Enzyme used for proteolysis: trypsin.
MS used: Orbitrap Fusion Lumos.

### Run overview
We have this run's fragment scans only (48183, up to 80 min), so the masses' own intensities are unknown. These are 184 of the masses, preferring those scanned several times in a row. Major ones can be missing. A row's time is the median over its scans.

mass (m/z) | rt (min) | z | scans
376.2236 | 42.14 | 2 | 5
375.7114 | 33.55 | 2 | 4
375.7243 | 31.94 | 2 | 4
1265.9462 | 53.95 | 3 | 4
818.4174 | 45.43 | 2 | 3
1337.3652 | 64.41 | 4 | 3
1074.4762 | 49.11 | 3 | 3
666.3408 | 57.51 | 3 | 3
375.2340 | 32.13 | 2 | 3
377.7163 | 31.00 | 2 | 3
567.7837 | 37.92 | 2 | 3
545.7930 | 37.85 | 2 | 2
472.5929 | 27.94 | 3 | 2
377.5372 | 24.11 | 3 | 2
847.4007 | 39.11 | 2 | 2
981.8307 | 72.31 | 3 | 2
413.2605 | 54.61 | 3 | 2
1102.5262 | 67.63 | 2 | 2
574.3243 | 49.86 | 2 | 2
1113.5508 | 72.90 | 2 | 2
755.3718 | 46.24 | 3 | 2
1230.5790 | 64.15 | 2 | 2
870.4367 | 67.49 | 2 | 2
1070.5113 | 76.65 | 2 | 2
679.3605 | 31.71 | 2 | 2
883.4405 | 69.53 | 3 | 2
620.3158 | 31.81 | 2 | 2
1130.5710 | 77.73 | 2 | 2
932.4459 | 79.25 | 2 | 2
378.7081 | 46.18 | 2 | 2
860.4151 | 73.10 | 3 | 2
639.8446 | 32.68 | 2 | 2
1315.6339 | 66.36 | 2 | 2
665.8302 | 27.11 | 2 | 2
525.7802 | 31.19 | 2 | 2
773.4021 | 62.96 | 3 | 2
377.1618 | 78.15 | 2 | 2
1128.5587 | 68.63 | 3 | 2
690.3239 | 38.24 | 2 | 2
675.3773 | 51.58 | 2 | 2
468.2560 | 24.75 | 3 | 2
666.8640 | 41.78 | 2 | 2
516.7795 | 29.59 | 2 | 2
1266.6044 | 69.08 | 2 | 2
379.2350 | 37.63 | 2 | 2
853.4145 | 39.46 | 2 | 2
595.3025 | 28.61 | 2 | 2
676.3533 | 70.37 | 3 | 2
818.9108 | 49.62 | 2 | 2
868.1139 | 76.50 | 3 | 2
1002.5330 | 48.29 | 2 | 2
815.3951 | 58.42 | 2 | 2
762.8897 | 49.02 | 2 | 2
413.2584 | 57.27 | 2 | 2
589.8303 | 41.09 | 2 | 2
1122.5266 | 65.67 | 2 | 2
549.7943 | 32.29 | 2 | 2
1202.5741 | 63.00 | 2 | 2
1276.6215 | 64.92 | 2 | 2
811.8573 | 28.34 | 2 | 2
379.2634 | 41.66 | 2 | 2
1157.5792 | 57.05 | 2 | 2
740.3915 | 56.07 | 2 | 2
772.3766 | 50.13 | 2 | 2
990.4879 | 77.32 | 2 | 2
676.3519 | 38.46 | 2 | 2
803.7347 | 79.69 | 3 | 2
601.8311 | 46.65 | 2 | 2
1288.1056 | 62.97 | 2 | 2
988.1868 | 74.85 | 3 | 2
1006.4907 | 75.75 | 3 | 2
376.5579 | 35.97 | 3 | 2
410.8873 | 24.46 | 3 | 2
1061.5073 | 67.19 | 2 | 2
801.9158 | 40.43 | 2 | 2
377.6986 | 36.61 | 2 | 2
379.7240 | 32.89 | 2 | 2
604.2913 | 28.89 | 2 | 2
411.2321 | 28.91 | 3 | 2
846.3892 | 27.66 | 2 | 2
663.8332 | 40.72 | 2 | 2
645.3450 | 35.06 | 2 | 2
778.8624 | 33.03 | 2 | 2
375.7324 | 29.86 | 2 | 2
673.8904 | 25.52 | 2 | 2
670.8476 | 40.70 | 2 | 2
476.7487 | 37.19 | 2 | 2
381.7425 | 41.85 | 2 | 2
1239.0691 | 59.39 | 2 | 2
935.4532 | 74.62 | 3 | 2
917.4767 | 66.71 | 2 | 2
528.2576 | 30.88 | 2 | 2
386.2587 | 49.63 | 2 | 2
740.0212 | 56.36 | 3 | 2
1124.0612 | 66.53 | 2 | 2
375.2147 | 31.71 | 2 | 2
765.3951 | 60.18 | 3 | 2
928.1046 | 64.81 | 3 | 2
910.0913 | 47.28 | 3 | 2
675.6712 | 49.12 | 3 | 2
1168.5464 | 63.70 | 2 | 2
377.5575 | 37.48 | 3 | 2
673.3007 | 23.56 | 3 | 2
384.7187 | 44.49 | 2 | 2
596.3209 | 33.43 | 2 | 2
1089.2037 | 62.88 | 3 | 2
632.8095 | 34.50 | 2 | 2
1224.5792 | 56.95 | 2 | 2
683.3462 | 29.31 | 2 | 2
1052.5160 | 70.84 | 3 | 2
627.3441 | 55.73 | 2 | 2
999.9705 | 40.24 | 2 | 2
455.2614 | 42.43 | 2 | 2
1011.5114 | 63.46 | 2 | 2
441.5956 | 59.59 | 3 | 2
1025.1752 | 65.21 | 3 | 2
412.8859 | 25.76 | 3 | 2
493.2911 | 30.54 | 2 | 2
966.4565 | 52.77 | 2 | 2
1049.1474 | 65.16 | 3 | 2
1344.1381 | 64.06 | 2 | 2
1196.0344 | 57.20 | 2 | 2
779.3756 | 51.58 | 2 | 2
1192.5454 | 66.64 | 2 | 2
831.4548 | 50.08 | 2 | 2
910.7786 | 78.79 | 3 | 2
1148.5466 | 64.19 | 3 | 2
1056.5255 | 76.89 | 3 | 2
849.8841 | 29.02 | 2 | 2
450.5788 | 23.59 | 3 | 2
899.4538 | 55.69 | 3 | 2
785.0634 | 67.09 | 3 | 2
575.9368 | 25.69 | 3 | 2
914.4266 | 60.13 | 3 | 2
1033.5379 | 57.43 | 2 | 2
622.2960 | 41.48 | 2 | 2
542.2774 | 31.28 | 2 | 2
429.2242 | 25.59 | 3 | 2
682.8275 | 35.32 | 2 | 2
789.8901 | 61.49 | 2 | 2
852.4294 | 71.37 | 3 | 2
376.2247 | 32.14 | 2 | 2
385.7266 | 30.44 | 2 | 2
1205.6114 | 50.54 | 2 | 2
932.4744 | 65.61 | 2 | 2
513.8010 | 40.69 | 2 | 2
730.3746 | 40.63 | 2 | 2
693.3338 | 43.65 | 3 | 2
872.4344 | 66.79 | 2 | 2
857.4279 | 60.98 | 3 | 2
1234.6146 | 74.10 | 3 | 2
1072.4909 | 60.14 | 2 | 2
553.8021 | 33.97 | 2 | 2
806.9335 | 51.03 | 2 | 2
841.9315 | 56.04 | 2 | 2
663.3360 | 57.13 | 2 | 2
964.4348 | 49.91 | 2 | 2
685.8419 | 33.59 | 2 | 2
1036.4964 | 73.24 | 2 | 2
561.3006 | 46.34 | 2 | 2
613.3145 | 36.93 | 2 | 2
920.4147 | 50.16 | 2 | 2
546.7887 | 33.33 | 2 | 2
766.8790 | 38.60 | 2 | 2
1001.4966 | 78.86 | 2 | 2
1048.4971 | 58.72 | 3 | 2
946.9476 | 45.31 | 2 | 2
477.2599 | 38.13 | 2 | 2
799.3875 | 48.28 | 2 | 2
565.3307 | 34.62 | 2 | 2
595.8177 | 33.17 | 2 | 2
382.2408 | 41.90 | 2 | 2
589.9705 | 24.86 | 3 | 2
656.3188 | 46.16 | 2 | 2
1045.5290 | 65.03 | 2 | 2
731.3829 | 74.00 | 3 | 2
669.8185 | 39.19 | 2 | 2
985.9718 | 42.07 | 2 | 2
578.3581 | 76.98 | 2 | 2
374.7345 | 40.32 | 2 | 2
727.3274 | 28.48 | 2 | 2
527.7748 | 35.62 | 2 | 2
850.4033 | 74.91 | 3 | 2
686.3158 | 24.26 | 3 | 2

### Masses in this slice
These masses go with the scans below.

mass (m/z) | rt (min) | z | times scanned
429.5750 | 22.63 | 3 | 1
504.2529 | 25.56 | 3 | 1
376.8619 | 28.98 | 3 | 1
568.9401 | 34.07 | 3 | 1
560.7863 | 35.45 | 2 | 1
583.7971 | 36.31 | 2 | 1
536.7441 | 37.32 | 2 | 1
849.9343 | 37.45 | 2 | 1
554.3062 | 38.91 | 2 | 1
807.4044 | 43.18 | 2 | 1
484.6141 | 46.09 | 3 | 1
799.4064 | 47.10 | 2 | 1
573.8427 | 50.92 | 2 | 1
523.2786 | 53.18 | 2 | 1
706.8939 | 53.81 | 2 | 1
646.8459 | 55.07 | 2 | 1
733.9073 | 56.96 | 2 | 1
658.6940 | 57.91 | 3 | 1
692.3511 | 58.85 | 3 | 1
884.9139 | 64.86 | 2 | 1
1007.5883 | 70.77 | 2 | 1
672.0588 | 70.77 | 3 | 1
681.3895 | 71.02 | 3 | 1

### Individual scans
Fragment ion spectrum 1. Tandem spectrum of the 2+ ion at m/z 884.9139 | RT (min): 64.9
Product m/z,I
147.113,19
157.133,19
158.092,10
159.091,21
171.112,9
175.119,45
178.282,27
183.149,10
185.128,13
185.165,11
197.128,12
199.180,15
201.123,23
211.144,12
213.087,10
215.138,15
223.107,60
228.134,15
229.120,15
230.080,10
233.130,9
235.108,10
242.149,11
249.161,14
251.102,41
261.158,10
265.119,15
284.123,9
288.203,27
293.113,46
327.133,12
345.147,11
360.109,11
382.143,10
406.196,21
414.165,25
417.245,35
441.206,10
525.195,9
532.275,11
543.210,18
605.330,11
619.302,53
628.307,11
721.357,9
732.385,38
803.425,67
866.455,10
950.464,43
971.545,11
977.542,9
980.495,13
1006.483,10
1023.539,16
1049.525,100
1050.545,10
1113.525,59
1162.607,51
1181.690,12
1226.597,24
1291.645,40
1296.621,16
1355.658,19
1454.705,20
Match: SYYELYM(ox)AISDELR
Est. probability: 0.99
Annotated peaks: 157.133: internal AI-CO | 158.092: y1-NH3 | 175.119: y1 | 185.128: internal AI | 201.123: internal IS | 223.107: a2 | 251.102: b2 | 265.119: internal YE-CO | 288.203: y2 | 293.113: internal YE | 327.133: internal YY | 382.143: internal YM(ox)A | 406.196: internal YEL | 414.165: b3 | 417.245: y3 | 525.195: b4-H2O | 532.275: y4 | 543.210: b4 | 619.302: y5 | 732.385: y6 | 803.425: y7 | 950.464: y8 | 1049.525: y9-CH4SO | 1113.525: y9 | 1162.607: y10-CH4SO | 1226.597: y10 | 1291.645: y11-CH4SO | 1355.658: y11 | 1454.705: y12-CH4SO

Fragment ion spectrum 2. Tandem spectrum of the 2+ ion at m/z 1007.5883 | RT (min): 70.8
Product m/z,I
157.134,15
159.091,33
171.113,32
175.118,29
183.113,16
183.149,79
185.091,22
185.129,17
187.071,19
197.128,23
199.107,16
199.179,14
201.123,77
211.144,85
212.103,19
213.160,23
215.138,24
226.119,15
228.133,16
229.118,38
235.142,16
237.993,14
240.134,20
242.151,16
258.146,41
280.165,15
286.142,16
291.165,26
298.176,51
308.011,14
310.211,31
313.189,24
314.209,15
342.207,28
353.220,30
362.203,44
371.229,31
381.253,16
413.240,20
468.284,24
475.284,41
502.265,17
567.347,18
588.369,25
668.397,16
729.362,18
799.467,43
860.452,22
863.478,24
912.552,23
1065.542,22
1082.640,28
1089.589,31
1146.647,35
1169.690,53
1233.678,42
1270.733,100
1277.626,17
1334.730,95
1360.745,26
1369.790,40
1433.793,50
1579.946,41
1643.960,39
Match: LGISPIVTSGLIM(ox)QLLAGSK
Est. probability: 0.90
Competing matches: LGSIPIVTSGLIM(ox)QLLAGSK - 0.05
Annotated peaks (best match): 171.113: b2 | 240.134: internal GIS-H2O | 242.151: internal LAG | 258.146: internal GIS | 280.165: internal ISP-H2O | 291.165: y3 | 298.176: internal ISP | 310.211: internal PIV | 314.209: internal IVT | 353.220: b4-H2O | 362.203: y4 | 371.229: b4 | 468.284: b5 | 475.284: y5 | 502.265: internal LIM(ox)Q | 588.369: y6 | 799.467: y8-CH4SO | 863.478: y8 | 912.552: y9-CH4SO | 1146.647: y11 | 1169.690: y12-CH4SO | 1233.678: y12 | 1270.733: y13-CH4SO | 1334.730: y13 | 1433.793: y14 | 1579.946: y16-CH4SO | 1643.960: y16

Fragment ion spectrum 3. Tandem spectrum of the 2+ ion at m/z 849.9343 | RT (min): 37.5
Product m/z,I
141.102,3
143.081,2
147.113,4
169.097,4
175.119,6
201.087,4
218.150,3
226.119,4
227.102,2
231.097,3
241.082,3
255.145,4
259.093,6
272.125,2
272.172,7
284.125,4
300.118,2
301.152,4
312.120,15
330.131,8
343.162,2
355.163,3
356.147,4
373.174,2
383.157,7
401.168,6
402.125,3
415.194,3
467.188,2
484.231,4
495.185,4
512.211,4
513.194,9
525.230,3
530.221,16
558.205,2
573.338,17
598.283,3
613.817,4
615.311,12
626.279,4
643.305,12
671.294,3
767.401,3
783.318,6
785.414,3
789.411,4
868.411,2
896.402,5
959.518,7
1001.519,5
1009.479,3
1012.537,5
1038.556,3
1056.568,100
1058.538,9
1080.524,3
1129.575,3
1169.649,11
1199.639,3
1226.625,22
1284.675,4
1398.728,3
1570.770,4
Match: KGDNDIPGLTDTTVPR
Est. probability: 0.99
Annotated peaks: 169.097: b2-NH3 | 175.119: y1 | 255.145: y2-NH3 | 272.172: y2 | 284.125: b3-NH3 | 301.152: b3 | 343.162: internal NDI | 402.125: internal GDND | 415.194: b4 | 512.211: b5-H2O | 513.194: b5-NH3 | 530.221: b5 | 573.338: y5 | 615.311: a6 | 626.279: b6-NH3 | 643.305: b6 | 789.411: y7 | 959.518: y9 | 1038.556: y10-H2O | 1056.568: y10 | 1169.649: y11 | 1284.675: y12 | 1398.728: y13 | 1570.770: y15

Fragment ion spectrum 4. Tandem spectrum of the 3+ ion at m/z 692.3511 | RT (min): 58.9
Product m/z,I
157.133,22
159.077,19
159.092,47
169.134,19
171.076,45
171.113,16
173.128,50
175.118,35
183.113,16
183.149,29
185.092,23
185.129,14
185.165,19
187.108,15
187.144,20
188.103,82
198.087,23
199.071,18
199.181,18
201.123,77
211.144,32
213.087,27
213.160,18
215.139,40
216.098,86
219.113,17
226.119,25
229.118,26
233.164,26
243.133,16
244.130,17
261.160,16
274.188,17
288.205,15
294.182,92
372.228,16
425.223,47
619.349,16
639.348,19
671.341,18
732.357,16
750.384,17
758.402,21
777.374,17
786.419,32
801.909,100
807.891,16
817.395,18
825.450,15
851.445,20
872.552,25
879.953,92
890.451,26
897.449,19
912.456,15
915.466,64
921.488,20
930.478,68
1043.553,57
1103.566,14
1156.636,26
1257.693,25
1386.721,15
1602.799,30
Match: unknown

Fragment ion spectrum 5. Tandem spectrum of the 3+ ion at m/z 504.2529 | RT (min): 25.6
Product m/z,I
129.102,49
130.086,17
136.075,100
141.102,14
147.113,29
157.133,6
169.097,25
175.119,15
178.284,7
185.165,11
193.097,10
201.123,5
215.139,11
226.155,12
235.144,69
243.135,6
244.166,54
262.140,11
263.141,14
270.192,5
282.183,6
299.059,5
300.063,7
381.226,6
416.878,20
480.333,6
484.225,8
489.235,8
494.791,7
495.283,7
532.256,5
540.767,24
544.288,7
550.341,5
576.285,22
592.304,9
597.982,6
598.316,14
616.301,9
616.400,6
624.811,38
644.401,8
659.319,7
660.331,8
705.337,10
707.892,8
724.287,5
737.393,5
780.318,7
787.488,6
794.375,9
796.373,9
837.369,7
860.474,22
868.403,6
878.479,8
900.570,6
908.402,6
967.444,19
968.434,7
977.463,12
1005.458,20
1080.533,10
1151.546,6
Match: VYPALGNHDYHPK
Est. probability: 0.99
Annotated peaks: 129.102: y1-H2O | 130.086: y1-NH3 | 136.075: imm(Y) | 141.102: internal PA-CO | 147.113: y1 | 169.097: internal PA | 226.155: y2-H2O | 235.144: a2 | 244.166: y2 | 263.141: b2 | 282.183: internal PAL | 381.226: y3 | 416.878: y11^3 | 484.225: y8^2 | 532.256: y9-NH3^2 | 540.767: y9^2 | 544.288: y4 | 576.285: y10^2 | 616.301: y11-NH3^2 | 624.811: y11^2 | 659.319: y5 | 796.373: y6 | 1080.533: y9 | 1151.546: y10

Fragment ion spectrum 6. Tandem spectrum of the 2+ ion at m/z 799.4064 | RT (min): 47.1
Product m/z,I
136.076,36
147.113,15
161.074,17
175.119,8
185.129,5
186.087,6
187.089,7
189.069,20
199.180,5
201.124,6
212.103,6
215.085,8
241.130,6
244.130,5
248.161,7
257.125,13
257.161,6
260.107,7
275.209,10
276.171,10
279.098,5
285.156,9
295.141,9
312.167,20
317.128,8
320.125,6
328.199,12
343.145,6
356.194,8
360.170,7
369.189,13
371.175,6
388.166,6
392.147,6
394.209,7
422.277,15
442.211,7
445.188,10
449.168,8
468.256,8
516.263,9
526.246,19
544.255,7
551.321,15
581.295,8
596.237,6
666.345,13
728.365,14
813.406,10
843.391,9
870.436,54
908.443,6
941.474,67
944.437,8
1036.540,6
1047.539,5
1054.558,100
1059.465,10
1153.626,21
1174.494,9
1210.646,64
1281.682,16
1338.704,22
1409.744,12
Match: GMAGAGVLAGFDEFKK
Est. probability: 0.99
Annotated peaks: 147.113: y1 | 161.074: a2 | 185.129: internal LA | 186.087: internal GAG | 189.069: b2 | 257.125: internal AGAG | 260.107: b3 | 275.209: y2 | 276.171: internal FK | 285.156: internal GAGV | 317.128: b4 | 320.125: internal GFD | 360.170: a5 | 388.166: b5 | 392.147: internal FDE | 422.277: y3 | 445.188: b6 | 449.168: internal GFDE | 516.263: a7 | 526.246: b7-H2O | 544.255: b7 | 551.321: y4 | 666.345: y5 | 870.436: y7 | 941.474: y8 | 1036.540: y9-H2O | 1054.558: y9 | 1153.626: y10 | 1210.646: y11 | 1281.682: y12 | 1338.704: y13 | 1409.744: y14

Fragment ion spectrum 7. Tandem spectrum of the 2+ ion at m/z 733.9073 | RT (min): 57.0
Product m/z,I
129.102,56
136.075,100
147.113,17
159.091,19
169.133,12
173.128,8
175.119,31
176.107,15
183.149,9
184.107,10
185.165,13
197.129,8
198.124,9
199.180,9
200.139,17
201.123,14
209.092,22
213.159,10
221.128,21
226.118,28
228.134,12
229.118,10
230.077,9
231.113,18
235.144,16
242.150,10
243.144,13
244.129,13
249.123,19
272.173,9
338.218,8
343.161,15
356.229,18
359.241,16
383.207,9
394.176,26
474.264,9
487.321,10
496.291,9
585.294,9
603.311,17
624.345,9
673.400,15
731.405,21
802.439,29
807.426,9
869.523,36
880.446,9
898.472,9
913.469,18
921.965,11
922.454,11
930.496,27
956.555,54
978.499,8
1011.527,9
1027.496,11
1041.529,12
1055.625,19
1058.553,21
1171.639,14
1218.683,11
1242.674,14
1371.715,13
Match: FTYVSPVWLQVK
Est. probability: 0.99
Annotated peaks: 129.102: y1-H2O | 136.075: imm(Y) | 147.113: y1 | 159.091: imm(W) | 221.128: a2 | 231.113: b2-H2O | 249.123: b2 | 356.229: y3-H2O | 383.207: internal PVW | 394.176: b3-H2O | 487.321: y4 | 496.291: internal PVWL | 624.345: internal PVWLQ | 673.400: y5 | 869.523: y7 | 956.555: y8 | 1055.625: y9 | 1218.683: y10

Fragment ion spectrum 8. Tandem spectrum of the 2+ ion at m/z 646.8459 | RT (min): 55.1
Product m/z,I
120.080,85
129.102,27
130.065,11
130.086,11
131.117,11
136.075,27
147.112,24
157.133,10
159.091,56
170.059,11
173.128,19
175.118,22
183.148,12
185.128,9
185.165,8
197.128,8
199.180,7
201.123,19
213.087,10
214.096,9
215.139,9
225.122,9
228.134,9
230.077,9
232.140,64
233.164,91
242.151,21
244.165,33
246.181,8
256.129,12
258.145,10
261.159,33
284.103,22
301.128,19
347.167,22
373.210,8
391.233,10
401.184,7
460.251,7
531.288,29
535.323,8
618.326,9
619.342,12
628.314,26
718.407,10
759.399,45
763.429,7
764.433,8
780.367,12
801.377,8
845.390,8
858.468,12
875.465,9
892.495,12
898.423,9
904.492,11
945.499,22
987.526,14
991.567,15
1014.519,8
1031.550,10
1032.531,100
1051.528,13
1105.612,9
Match: LQM(ox)WVDIFPK
Est. probability: 0.80
Competing matches: anything else - 0.20
Annotated peaks: 120.080: imm(F) | 129.102: y1-H2O | 130.086: y1-NH3 | 147.112: y1 | 159.091: imm(W) | 225.122: b2-NH3 | 242.151: b2 | 244.165: y2 | 391.233: y3 | 401.184: internal WVD | 619.342: y5 | 718.407: y6 | 904.492: y7 | 987.526: y8-CH4SO | 1051.528: y8

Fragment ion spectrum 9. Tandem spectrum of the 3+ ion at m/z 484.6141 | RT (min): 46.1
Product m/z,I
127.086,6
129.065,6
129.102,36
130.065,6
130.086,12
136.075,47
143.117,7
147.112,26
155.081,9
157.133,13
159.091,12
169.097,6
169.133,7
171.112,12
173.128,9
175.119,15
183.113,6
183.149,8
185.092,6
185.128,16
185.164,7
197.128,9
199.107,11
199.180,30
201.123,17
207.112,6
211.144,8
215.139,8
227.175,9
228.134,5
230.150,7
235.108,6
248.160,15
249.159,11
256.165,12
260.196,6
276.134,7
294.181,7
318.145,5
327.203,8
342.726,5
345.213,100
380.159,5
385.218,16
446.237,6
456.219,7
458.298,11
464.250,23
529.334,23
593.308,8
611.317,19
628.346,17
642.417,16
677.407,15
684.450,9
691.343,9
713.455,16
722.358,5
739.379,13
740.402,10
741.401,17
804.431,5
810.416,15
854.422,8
Match: KTSFFQALAIPTK
Est. probability: 0.99
Annotated peaks: 129.102: y1-H2O | 130.086: y1-NH3 | 147.112: y1 | 157.133: internal AL-CO | 171.112: internal PT-CO | 183.149: internal IP-CO | 185.128: internal AL | 199.107: internal PT | 207.112: internal SF-CO | 211.144: internal IP | 230.150: b2 | 235.108: internal SF | 248.160: y2 | 256.165: y5-H2O^2 | 276.134: internal FQ | 327.203: y3-H2O | 345.213: y3 | 446.237: b4-H2O | 458.298: y4 | 464.250: b4 | 529.334: y5 | 593.308: b5-H2O | 611.317: b5 | 642.417: y6 | 713.455: y7 | 722.358: b6-NH3 | 739.379: b6 | 810.416: b7

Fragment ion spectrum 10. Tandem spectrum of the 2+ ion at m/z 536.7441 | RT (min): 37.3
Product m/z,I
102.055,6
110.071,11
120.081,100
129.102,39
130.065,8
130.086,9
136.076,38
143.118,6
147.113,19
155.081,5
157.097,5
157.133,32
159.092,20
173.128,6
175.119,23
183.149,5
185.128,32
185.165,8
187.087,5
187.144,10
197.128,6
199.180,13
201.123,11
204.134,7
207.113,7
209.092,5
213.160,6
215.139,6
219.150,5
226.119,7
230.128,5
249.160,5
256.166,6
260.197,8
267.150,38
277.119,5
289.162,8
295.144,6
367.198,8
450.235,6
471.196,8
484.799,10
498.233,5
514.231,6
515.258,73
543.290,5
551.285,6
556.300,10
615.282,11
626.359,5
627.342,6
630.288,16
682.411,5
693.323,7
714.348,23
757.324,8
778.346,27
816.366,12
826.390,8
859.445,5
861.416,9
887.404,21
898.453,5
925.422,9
Match: FFYTM(ox)YGK
Est. probability: 0.98
Annotated peaks: 120.081: imm(F) | 129.102: y1-H2O | 130.086: y1-NH3 | 136.076: imm(Y) | 147.113: y1 | 204.134: y2 | 267.150: a2 | 295.144: b2 | 367.198: y3 | 450.235: y4-CH4SO | 514.231: y4 | 551.285: y5-CH4SO | 615.282: y5 | 714.348: y6-CH4SO | 778.346: y6 | 861.416: y7-CH4SO | 925.422: y7

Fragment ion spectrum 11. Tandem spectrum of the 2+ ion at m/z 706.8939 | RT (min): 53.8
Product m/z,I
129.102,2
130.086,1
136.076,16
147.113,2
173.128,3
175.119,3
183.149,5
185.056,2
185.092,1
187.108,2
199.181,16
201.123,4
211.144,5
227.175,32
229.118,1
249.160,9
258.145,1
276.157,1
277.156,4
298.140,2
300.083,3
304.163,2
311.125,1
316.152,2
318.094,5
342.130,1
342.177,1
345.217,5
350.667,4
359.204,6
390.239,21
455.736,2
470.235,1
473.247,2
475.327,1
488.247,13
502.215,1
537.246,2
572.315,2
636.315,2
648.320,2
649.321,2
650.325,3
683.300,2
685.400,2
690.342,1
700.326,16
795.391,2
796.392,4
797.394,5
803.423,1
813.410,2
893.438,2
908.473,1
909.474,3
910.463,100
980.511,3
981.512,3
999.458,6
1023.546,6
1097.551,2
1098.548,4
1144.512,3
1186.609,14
Match: LIYIPLPDEPSR
Est. probability: 0.99
Annotated peaks: 136.076: imm(Y) | 175.119: y1 | 183.149: internal IP-CO | 185.092: internal PS | 199.181: a2 | 211.144: internal IP | 227.175: b2 | 249.160: internal IY-CO | 277.156: internal IY | 342.130: internal PDE | 342.177: y3-NH3 | 350.667: y6^2 | 359.204: y3 | 390.239: b3 | 455.736: y8^2 | 470.235: y4-H2O | 488.247: y4 | 649.321: internal PLPDEP | 683.300: y6-NH3 | 700.326: y6 | 796.392: y7-NH3 | 813.410: y7 | 893.438: y8-NH3 | 910.463: y8 | 1023.546: y9 | 1186.609: y10

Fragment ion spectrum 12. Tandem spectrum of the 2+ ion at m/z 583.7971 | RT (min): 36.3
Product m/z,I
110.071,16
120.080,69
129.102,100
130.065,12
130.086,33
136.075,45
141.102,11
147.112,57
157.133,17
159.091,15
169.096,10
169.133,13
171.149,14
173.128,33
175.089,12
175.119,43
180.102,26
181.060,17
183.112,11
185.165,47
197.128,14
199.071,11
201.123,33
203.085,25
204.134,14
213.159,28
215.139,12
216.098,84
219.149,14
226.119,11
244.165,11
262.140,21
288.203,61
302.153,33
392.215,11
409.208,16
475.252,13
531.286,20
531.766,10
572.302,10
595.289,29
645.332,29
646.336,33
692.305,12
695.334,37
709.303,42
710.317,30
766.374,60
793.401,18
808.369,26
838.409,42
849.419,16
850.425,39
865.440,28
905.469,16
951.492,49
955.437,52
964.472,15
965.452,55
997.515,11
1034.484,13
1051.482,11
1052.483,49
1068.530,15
Match: SQIKDWFDK
Est. probability: 0.99
Annotated peaks: 120.080: imm(F) | 129.102: y1-H2O | 130.086: y1-NH3 | 147.112: y1 | 159.091: imm(W) | 199.071: b2-NH3 | 216.098: b2 | 262.140: y2 | 409.208: y3 | 531.766: y8-NH3^2 | 572.302: b5 | 595.289: y4 | 692.305: y5-H2O | 710.317: y5 | 838.409: y6 | 951.492: y7

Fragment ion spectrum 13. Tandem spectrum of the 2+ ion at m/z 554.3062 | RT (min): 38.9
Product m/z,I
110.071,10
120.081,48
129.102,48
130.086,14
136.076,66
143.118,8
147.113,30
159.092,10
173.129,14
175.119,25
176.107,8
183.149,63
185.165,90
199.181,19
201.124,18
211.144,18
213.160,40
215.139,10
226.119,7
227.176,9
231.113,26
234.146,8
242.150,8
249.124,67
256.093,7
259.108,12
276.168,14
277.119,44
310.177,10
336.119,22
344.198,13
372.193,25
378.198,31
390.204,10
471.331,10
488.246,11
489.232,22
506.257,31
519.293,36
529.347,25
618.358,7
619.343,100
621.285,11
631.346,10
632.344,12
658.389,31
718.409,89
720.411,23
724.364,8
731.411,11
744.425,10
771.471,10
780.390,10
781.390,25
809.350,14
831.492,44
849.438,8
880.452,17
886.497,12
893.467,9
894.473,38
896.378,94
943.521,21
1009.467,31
Match: EFIVLQGSSK
Est. probability: 0.99
Annotated peaks: 120.081: imm(F) | 129.102: y1-H2O | 130.086: y1-NH3 | 147.113: y1 | 234.146: y2 | 249.124: a2 | 259.108: b2-H2O | 277.119: b2 | 310.177: y6^2 | 372.193: b3-H2O | 378.198: y4 | 390.204: b3 | 488.246: y5-H2O | 489.232: y5-NH3 | 506.257: y5 | 619.343: y6 | 718.409: y7 | 831.492: y8

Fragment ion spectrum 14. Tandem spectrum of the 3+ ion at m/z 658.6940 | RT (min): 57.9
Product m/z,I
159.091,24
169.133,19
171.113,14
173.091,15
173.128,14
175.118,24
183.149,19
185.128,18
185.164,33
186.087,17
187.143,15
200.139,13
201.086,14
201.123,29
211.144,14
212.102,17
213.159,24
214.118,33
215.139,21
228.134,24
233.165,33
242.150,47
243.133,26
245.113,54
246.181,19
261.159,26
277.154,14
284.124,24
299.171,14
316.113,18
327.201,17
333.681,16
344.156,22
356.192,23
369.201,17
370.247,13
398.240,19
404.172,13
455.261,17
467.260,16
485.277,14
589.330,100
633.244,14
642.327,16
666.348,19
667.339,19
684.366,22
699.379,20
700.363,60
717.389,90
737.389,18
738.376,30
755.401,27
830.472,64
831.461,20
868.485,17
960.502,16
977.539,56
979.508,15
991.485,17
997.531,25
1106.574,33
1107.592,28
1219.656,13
Match: LQNVQTALEFLQSQQVK
Est. probability: 0.99
Annotated peaks: 173.091: internal TA | 185.128: internal AL | 200.139: internal VQ-CO | 214.118: internal NV | 215.139: internal LE-CO | 228.134: internal VQ | 233.165: internal FL-CO | 242.150: b2 | 243.133: internal LE | 246.181: y2 | 261.159: internal FL | 344.156: internal QSQ | 356.192: b3 | 455.261: b4 | 589.330: y5 | 667.339: b6-NH3 | 684.366: b6 | 699.379: y6-H2O | 700.363: y6-NH3 | 717.389: y6 | 737.389: b7-H2O | 738.376: b7-NH3 | 755.401: b7 | 830.472: y7 | 868.485: b8 | 977.539: y8 | 997.531: b9 | 1106.574: y9 | 1219.656: y10

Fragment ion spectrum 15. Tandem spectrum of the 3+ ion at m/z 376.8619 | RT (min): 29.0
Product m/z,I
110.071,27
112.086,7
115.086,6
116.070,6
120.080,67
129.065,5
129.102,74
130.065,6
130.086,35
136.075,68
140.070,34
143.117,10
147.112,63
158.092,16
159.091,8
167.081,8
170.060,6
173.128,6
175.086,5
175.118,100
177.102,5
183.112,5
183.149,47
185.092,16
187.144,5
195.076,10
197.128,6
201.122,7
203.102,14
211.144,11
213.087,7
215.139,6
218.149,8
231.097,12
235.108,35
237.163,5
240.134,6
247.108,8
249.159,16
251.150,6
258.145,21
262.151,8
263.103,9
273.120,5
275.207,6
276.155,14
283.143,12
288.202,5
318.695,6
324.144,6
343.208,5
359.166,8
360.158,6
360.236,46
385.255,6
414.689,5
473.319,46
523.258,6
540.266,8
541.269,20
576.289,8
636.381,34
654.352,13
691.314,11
Match: ETDFYLGKR
Est. probability: 0.99
Annotated peaks: 112.086: imm(R-NH3) | 120.080: imm(F) | 136.075: imm(Y) | 158.092: y1-NH3 | 175.118: y1 | 203.102: a2 | 213.087: b2-H2O | 231.097: b2 | 237.163: y4^2 | 318.695: y5^2 | 343.208: y3-NH3 | 360.236: y3 | 473.319: y4 | 636.381: y5

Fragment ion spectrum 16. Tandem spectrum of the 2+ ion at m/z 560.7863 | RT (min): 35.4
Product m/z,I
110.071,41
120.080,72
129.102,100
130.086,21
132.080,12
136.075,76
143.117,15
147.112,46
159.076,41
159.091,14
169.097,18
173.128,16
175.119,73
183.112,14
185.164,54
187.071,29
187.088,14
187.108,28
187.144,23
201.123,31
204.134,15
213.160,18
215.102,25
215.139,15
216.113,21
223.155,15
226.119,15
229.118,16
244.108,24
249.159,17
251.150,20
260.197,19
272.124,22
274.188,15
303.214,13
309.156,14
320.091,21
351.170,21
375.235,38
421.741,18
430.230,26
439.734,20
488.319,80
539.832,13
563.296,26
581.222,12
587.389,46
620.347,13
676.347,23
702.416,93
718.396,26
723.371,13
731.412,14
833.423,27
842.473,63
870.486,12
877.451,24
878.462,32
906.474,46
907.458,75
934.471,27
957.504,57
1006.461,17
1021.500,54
Match: VDGM(ox)DVLTVR
Est. probability: 0.99
Annotated peaks: 175.119: y1 | 187.108: a2 | 215.102: b2 | 272.124: b3 | 274.188: y2 | 320.091: internal DGM(ox) | 375.235: y3 | 488.319: y4 | 587.389: y5 | 702.416: y6 | 842.473: y8-CH4SO | 906.474: y8 | 957.504: y9-CH4SO | 1021.500: y9

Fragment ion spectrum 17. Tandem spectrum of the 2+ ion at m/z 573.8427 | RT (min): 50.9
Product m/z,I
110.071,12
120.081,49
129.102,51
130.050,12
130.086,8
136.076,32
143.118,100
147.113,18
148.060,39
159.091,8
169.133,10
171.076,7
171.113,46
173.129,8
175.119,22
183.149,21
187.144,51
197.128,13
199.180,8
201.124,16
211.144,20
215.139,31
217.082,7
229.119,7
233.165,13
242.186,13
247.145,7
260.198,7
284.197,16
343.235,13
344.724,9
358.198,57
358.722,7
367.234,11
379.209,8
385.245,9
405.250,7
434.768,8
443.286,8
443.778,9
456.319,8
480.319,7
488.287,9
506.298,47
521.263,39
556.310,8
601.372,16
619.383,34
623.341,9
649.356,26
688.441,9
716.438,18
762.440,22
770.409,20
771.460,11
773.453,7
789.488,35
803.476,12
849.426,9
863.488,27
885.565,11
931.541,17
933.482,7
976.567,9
Match: GILTLKYPIE
Est. probability: 0.99
Annotated peaks: 130.050: y1-H2O | 136.076: imm(Y) | 143.118: a2 | 148.060: y1 | 171.113: b2 | 183.149: internal PI-CO | 187.144: internal LT-CO | 197.128: internal LT-H2O | 211.144: internal PI | 215.139: internal LT | 242.186: internal LK | 284.197: b3 | 343.235: internal TLK | 358.198: y3 | 367.234: b4-H2O | 385.245: b4 | 405.250: internal LKY | 434.768: b8-H2O^2 | 443.778: b8^2 | 456.319: internal LTLK | 480.319: b5-H2O | 506.298: internal TLKY | 521.263: y4 | 649.356: y5 | 762.440: y6 | 789.488: b7 | 863.488: y7 | 976.567: y8

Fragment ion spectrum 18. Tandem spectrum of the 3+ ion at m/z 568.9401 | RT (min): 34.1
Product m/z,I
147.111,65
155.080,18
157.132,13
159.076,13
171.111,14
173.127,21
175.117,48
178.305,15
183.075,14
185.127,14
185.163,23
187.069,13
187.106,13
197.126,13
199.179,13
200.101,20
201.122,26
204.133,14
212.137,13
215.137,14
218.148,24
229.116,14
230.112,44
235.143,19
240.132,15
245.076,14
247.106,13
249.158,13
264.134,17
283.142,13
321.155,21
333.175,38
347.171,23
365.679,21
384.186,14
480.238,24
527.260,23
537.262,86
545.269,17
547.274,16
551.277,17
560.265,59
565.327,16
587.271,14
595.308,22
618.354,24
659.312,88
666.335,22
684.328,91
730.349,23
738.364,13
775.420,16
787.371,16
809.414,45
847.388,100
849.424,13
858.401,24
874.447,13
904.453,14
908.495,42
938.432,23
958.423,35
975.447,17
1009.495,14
Match: KM(ox)APTNAQYFGFGEK
Est. probability: 0.99
Annotated peaks: 147.111: y1 | 159.076: internal GE-CO | 187.069: internal GE | 200.101: internal AQ | 212.137: b2-CH4SO | 264.134: b5-H2O^2 | 321.155: b6-H2O^2 | 333.175: y3 | 347.171: b3 | 365.679: b7^2 | 384.186: internal APTN | 480.238: y4 | 527.260: b5-H2O | 537.262: y5 | 545.269: b5 | 659.312: b6 | 684.328: y6 | 730.349: b7 | 847.388: y7 | 858.401: b8 | 958.423: y8-NH3 | 975.447: y8

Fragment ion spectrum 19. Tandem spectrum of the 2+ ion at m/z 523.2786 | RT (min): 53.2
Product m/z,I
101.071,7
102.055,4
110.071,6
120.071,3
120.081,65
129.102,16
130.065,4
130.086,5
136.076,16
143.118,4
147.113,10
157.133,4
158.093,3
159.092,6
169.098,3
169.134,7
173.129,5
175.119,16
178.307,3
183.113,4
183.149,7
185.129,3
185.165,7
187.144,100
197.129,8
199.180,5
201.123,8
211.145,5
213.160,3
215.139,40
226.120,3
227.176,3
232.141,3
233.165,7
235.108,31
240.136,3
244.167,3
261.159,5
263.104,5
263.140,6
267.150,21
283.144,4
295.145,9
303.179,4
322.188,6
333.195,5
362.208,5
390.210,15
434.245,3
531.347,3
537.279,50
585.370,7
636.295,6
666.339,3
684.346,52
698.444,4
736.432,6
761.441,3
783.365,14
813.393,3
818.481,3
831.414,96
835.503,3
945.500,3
Match: TLFFFSAGR
Est. probability: 0.99
Annotated peaks: 120.081: imm(F) | 158.093: y1-NH3 | 175.119: y1 | 187.144: a2 | 197.129: b2-H2O | 215.139: b2 | 232.141: y2 | 233.165: internal LF-CO | 235.108: internal FS | 261.159: internal LF | 267.150: internal FF-CO | 295.145: internal FF | 303.179: y3 | 362.208: b3 | 390.210: y4 | 537.279: y5 | 666.339: y6-H2O | 684.346: y6 | 831.414: y7

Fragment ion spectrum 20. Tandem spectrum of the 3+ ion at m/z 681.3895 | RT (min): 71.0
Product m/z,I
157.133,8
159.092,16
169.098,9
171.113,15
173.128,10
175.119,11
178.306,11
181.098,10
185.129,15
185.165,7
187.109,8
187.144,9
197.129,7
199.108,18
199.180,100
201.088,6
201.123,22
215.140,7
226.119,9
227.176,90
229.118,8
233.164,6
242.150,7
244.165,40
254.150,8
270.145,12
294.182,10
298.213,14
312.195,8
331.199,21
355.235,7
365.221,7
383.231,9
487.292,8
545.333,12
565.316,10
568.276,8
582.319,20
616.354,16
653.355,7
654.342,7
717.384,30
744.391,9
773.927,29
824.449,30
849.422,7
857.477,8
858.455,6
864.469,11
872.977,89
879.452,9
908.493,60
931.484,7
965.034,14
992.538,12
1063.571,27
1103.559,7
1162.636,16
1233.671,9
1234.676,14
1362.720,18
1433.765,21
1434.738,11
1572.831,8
Match: ILAPTLAEAVALLQEGVSPK plus a sodium ion in place of a proton (+21.982 Da), site not determined
Est. probability: 0.90
Annotated peaks: 157.133: internal LA-CO | 169.098: internal AP | 171.113: internal AV | 181.098: internal PT-H2O | 185.129: internal LA | 187.109: internal VS | 187.144: internal TL-CO | 197.129: internal TL-H2O | 199.108: internal PT | 199.180: a2 | 201.088: internal AE | 215.140: internal TL | 227.176: b2 | 242.150: internal LQ | 244.165: y2 | 270.145: internal APT | 298.213: b3 | 331.199: y3 | 355.235: internal LLQ | 383.231: internal LAPT | 487.292: y5 | 582.319: y17^3 | 717.384: y14^2 | 773.927: y15^2 | 824.449: y16^2 | 864.469: y17-NH3^2 | 872.977: y17^2 | 879.452: y8 | 908.493: y18^2 | 965.034: y19^2 | 992.538: y9 | 1063.571: y10 | 1162.636: y11 | 1233.671: y12 | 1362.720: y13 | 1433.765: y14

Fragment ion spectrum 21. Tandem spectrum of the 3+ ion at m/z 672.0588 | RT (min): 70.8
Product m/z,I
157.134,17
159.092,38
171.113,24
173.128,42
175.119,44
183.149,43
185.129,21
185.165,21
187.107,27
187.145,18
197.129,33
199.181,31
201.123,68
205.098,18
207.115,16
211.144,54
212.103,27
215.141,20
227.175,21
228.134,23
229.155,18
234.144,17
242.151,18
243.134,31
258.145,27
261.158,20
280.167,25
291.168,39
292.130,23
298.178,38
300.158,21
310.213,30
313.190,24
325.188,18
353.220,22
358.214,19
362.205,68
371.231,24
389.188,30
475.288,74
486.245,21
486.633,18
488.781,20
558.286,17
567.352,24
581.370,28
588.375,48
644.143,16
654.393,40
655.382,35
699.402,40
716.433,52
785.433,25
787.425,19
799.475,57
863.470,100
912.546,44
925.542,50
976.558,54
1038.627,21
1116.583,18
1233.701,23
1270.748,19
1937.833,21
The same neutral mass as scan 2, at another charge and at about the same time. Recurring here: that scan's b2, b4, y3, y4, y5, y6, y8 and y12.
Match: LGISPIVTSGLIM(ox)QLLAGSK
Est. probability: 0.99
Annotated peaks: 171.113: b2 | 234.144: y2 | 242.151: internal LAG | 258.145: internal GIS | 280.167: internal ISP-H2O | 291.168: y3 | 298.178: internal ISP | 310.213: internal PIV | 353.220: b4-H2O | 362.205: y4 | 371.231: b4 | 389.188: internal IM(ox)Q | 475.288: y5 | 488.781: y9^2 | 581.370: b6 | 588.375: y6 | 699.402: y7-NH3 | 716.433: y7 | 799.475: y8-CH4SO | 863.470: y8 | 925.542: b10 | 976.558: y9 | 1038.627: b11 | 1233.701: y12 | 1270.748: y13-CH4SO

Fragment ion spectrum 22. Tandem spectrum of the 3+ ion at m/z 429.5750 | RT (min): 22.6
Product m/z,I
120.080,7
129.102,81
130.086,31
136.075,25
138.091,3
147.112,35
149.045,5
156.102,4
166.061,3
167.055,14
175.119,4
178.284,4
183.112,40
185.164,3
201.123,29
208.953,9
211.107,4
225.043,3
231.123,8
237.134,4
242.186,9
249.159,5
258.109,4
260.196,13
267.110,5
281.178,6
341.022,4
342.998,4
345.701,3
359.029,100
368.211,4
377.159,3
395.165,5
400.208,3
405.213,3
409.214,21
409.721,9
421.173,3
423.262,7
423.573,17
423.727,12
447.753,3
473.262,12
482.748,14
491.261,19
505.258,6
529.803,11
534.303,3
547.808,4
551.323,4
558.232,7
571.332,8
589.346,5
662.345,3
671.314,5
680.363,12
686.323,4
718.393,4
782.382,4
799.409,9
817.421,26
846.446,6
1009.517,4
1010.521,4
Match: EVLKHEQYIK
Est. probability: 0.99
Annotated peaks: 129.102: y1-H2O | 130.086: y1-NH3 | 136.075: imm(Y) | 147.112: y1 | 201.123: a2 | 211.107: b2-H2O | 242.186: y2-H2O | 258.109: internal EQ | 260.196: y2 | 267.110: internal HE | 377.159: internal HEQ-H2O | 395.165: internal HEQ | 400.208: y6-H2O^2 | 405.213: internal QYI | 409.214: y6^2 | 421.173: internal EQY | 423.262: y3 | 423.573: parent-H2O^3 | 423.727: b7-H2O^2 | 473.262: y7^2 | 505.258: b8-H2O^2 | 529.803: y8^2 | 551.323: y4 | 558.232: internal HEQY | 589.346: b5-H2O | 662.345: y5-H2O | 680.363: y5 | 718.393: b6-H2O | 799.409: y6-H2O | 817.421: y6 | 846.446: b7-H2O | 1009.517: b8-H2O | 1010.521: b8-H2O 13C

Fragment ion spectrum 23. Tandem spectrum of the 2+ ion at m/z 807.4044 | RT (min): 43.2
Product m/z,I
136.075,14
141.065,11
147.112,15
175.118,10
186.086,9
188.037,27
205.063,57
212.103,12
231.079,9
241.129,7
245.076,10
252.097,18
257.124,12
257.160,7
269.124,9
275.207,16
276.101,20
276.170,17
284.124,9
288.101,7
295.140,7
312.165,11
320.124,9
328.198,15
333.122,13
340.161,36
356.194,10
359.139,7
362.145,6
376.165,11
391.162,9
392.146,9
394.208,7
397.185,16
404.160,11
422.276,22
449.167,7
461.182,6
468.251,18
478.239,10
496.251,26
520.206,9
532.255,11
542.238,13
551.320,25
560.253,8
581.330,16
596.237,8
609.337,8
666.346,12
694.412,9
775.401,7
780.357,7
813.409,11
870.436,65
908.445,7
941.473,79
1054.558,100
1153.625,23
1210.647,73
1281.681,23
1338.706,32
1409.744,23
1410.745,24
Compared with scan 6, the neutral mass is about 16.00 Da heavier. Recurring here: scan 6's y7, y8, y9, y10, y11, y12, y13 and y14. Moved by the same mass: scan 6's b2 to 205.063, b3 to 276.101, b4 to 333.122, b5 to 404.160, b6 to 461.182.
Match: GM(ox)AGAGVLAGFDEFKK
Est. probability: 0.99
Annotated peaks: 141.065: b2-CH4SO | 147.112: y1 | 186.086: internal GAG | 205.063: b2 | 212.103: b3-CH4SO | 245.076: internal DE | 257.124: internal AGAG | 269.124: b4-CH4SO | 275.207: y2 | 276.101: b3 | 276.170: internal FK | 320.124: internal GFD | 333.122: b4 | 340.161: b5-CH4SO | 376.165: a5 | 391.162: internal AGFD | 392.146: internal FDE | 397.185: b6-CH4SO | 404.160: b5 | 422.276: y3 | 449.167: internal GFDE | 461.182: b6 | 496.251: b7-CH4SO | 532.255: a7 | 542.238: b7-H2O | 551.320: y4 | 560.253: b7 | 609.337: b8-CH4SO | 666.346: y5 | 775.401: parent-CH4SO^2 | 813.409: y6 | 870.436: y7 | 941.473: y8 | 1054.558: y9 | 1153.625: y10 | 1210.647: y11 | 1281.681: y12 | 1338.706: y13 | 1409.744: y14 | 1410.745: y14 13C

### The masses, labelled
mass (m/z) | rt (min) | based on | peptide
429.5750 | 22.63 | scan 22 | EVLKHEQYIK
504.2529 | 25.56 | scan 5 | VYPALGNHDYHPK
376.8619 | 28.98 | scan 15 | ETDFYLGKR
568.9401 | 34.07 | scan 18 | KM(ox)APTNAQYFGFGEK
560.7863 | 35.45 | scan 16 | VDGM(ox)DVLTVR
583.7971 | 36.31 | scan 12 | SQIKDWFDK
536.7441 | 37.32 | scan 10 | FFYTM(ox)YGK
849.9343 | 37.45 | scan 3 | KGDNDIPGLTDTTVPR
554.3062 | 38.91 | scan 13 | EFIVLQGSSK
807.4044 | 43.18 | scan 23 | GM(ox)AGAGVLAGFDEFKK
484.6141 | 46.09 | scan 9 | KTSFFQALAIPTK
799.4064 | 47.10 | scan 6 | GMAGAGVLAGFDEFKK
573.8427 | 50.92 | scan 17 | GILTLKYPIE
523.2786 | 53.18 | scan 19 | TLFFFSAGR
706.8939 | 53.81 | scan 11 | LIYIPLPDEPSR
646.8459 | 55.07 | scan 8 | LQM(ox)WVDIFPK (uncertain)
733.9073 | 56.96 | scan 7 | FTYVSPVWLQVK
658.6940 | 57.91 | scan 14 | LQNVQTALEFLQSQQVK
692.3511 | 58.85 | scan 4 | unassigned
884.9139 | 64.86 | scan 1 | SYYELYM(ox)AISDELR
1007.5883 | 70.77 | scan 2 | LGISPIVTSGLIM(ox)QLLAGSK
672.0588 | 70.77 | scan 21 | LGISPIVTSGLIM(ox)QLLAGSK
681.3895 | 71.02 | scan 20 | ILAPTLAEAVALLQEGVSPK with a sodium ion in place of a proton (+21.982 Da) (unlocalised)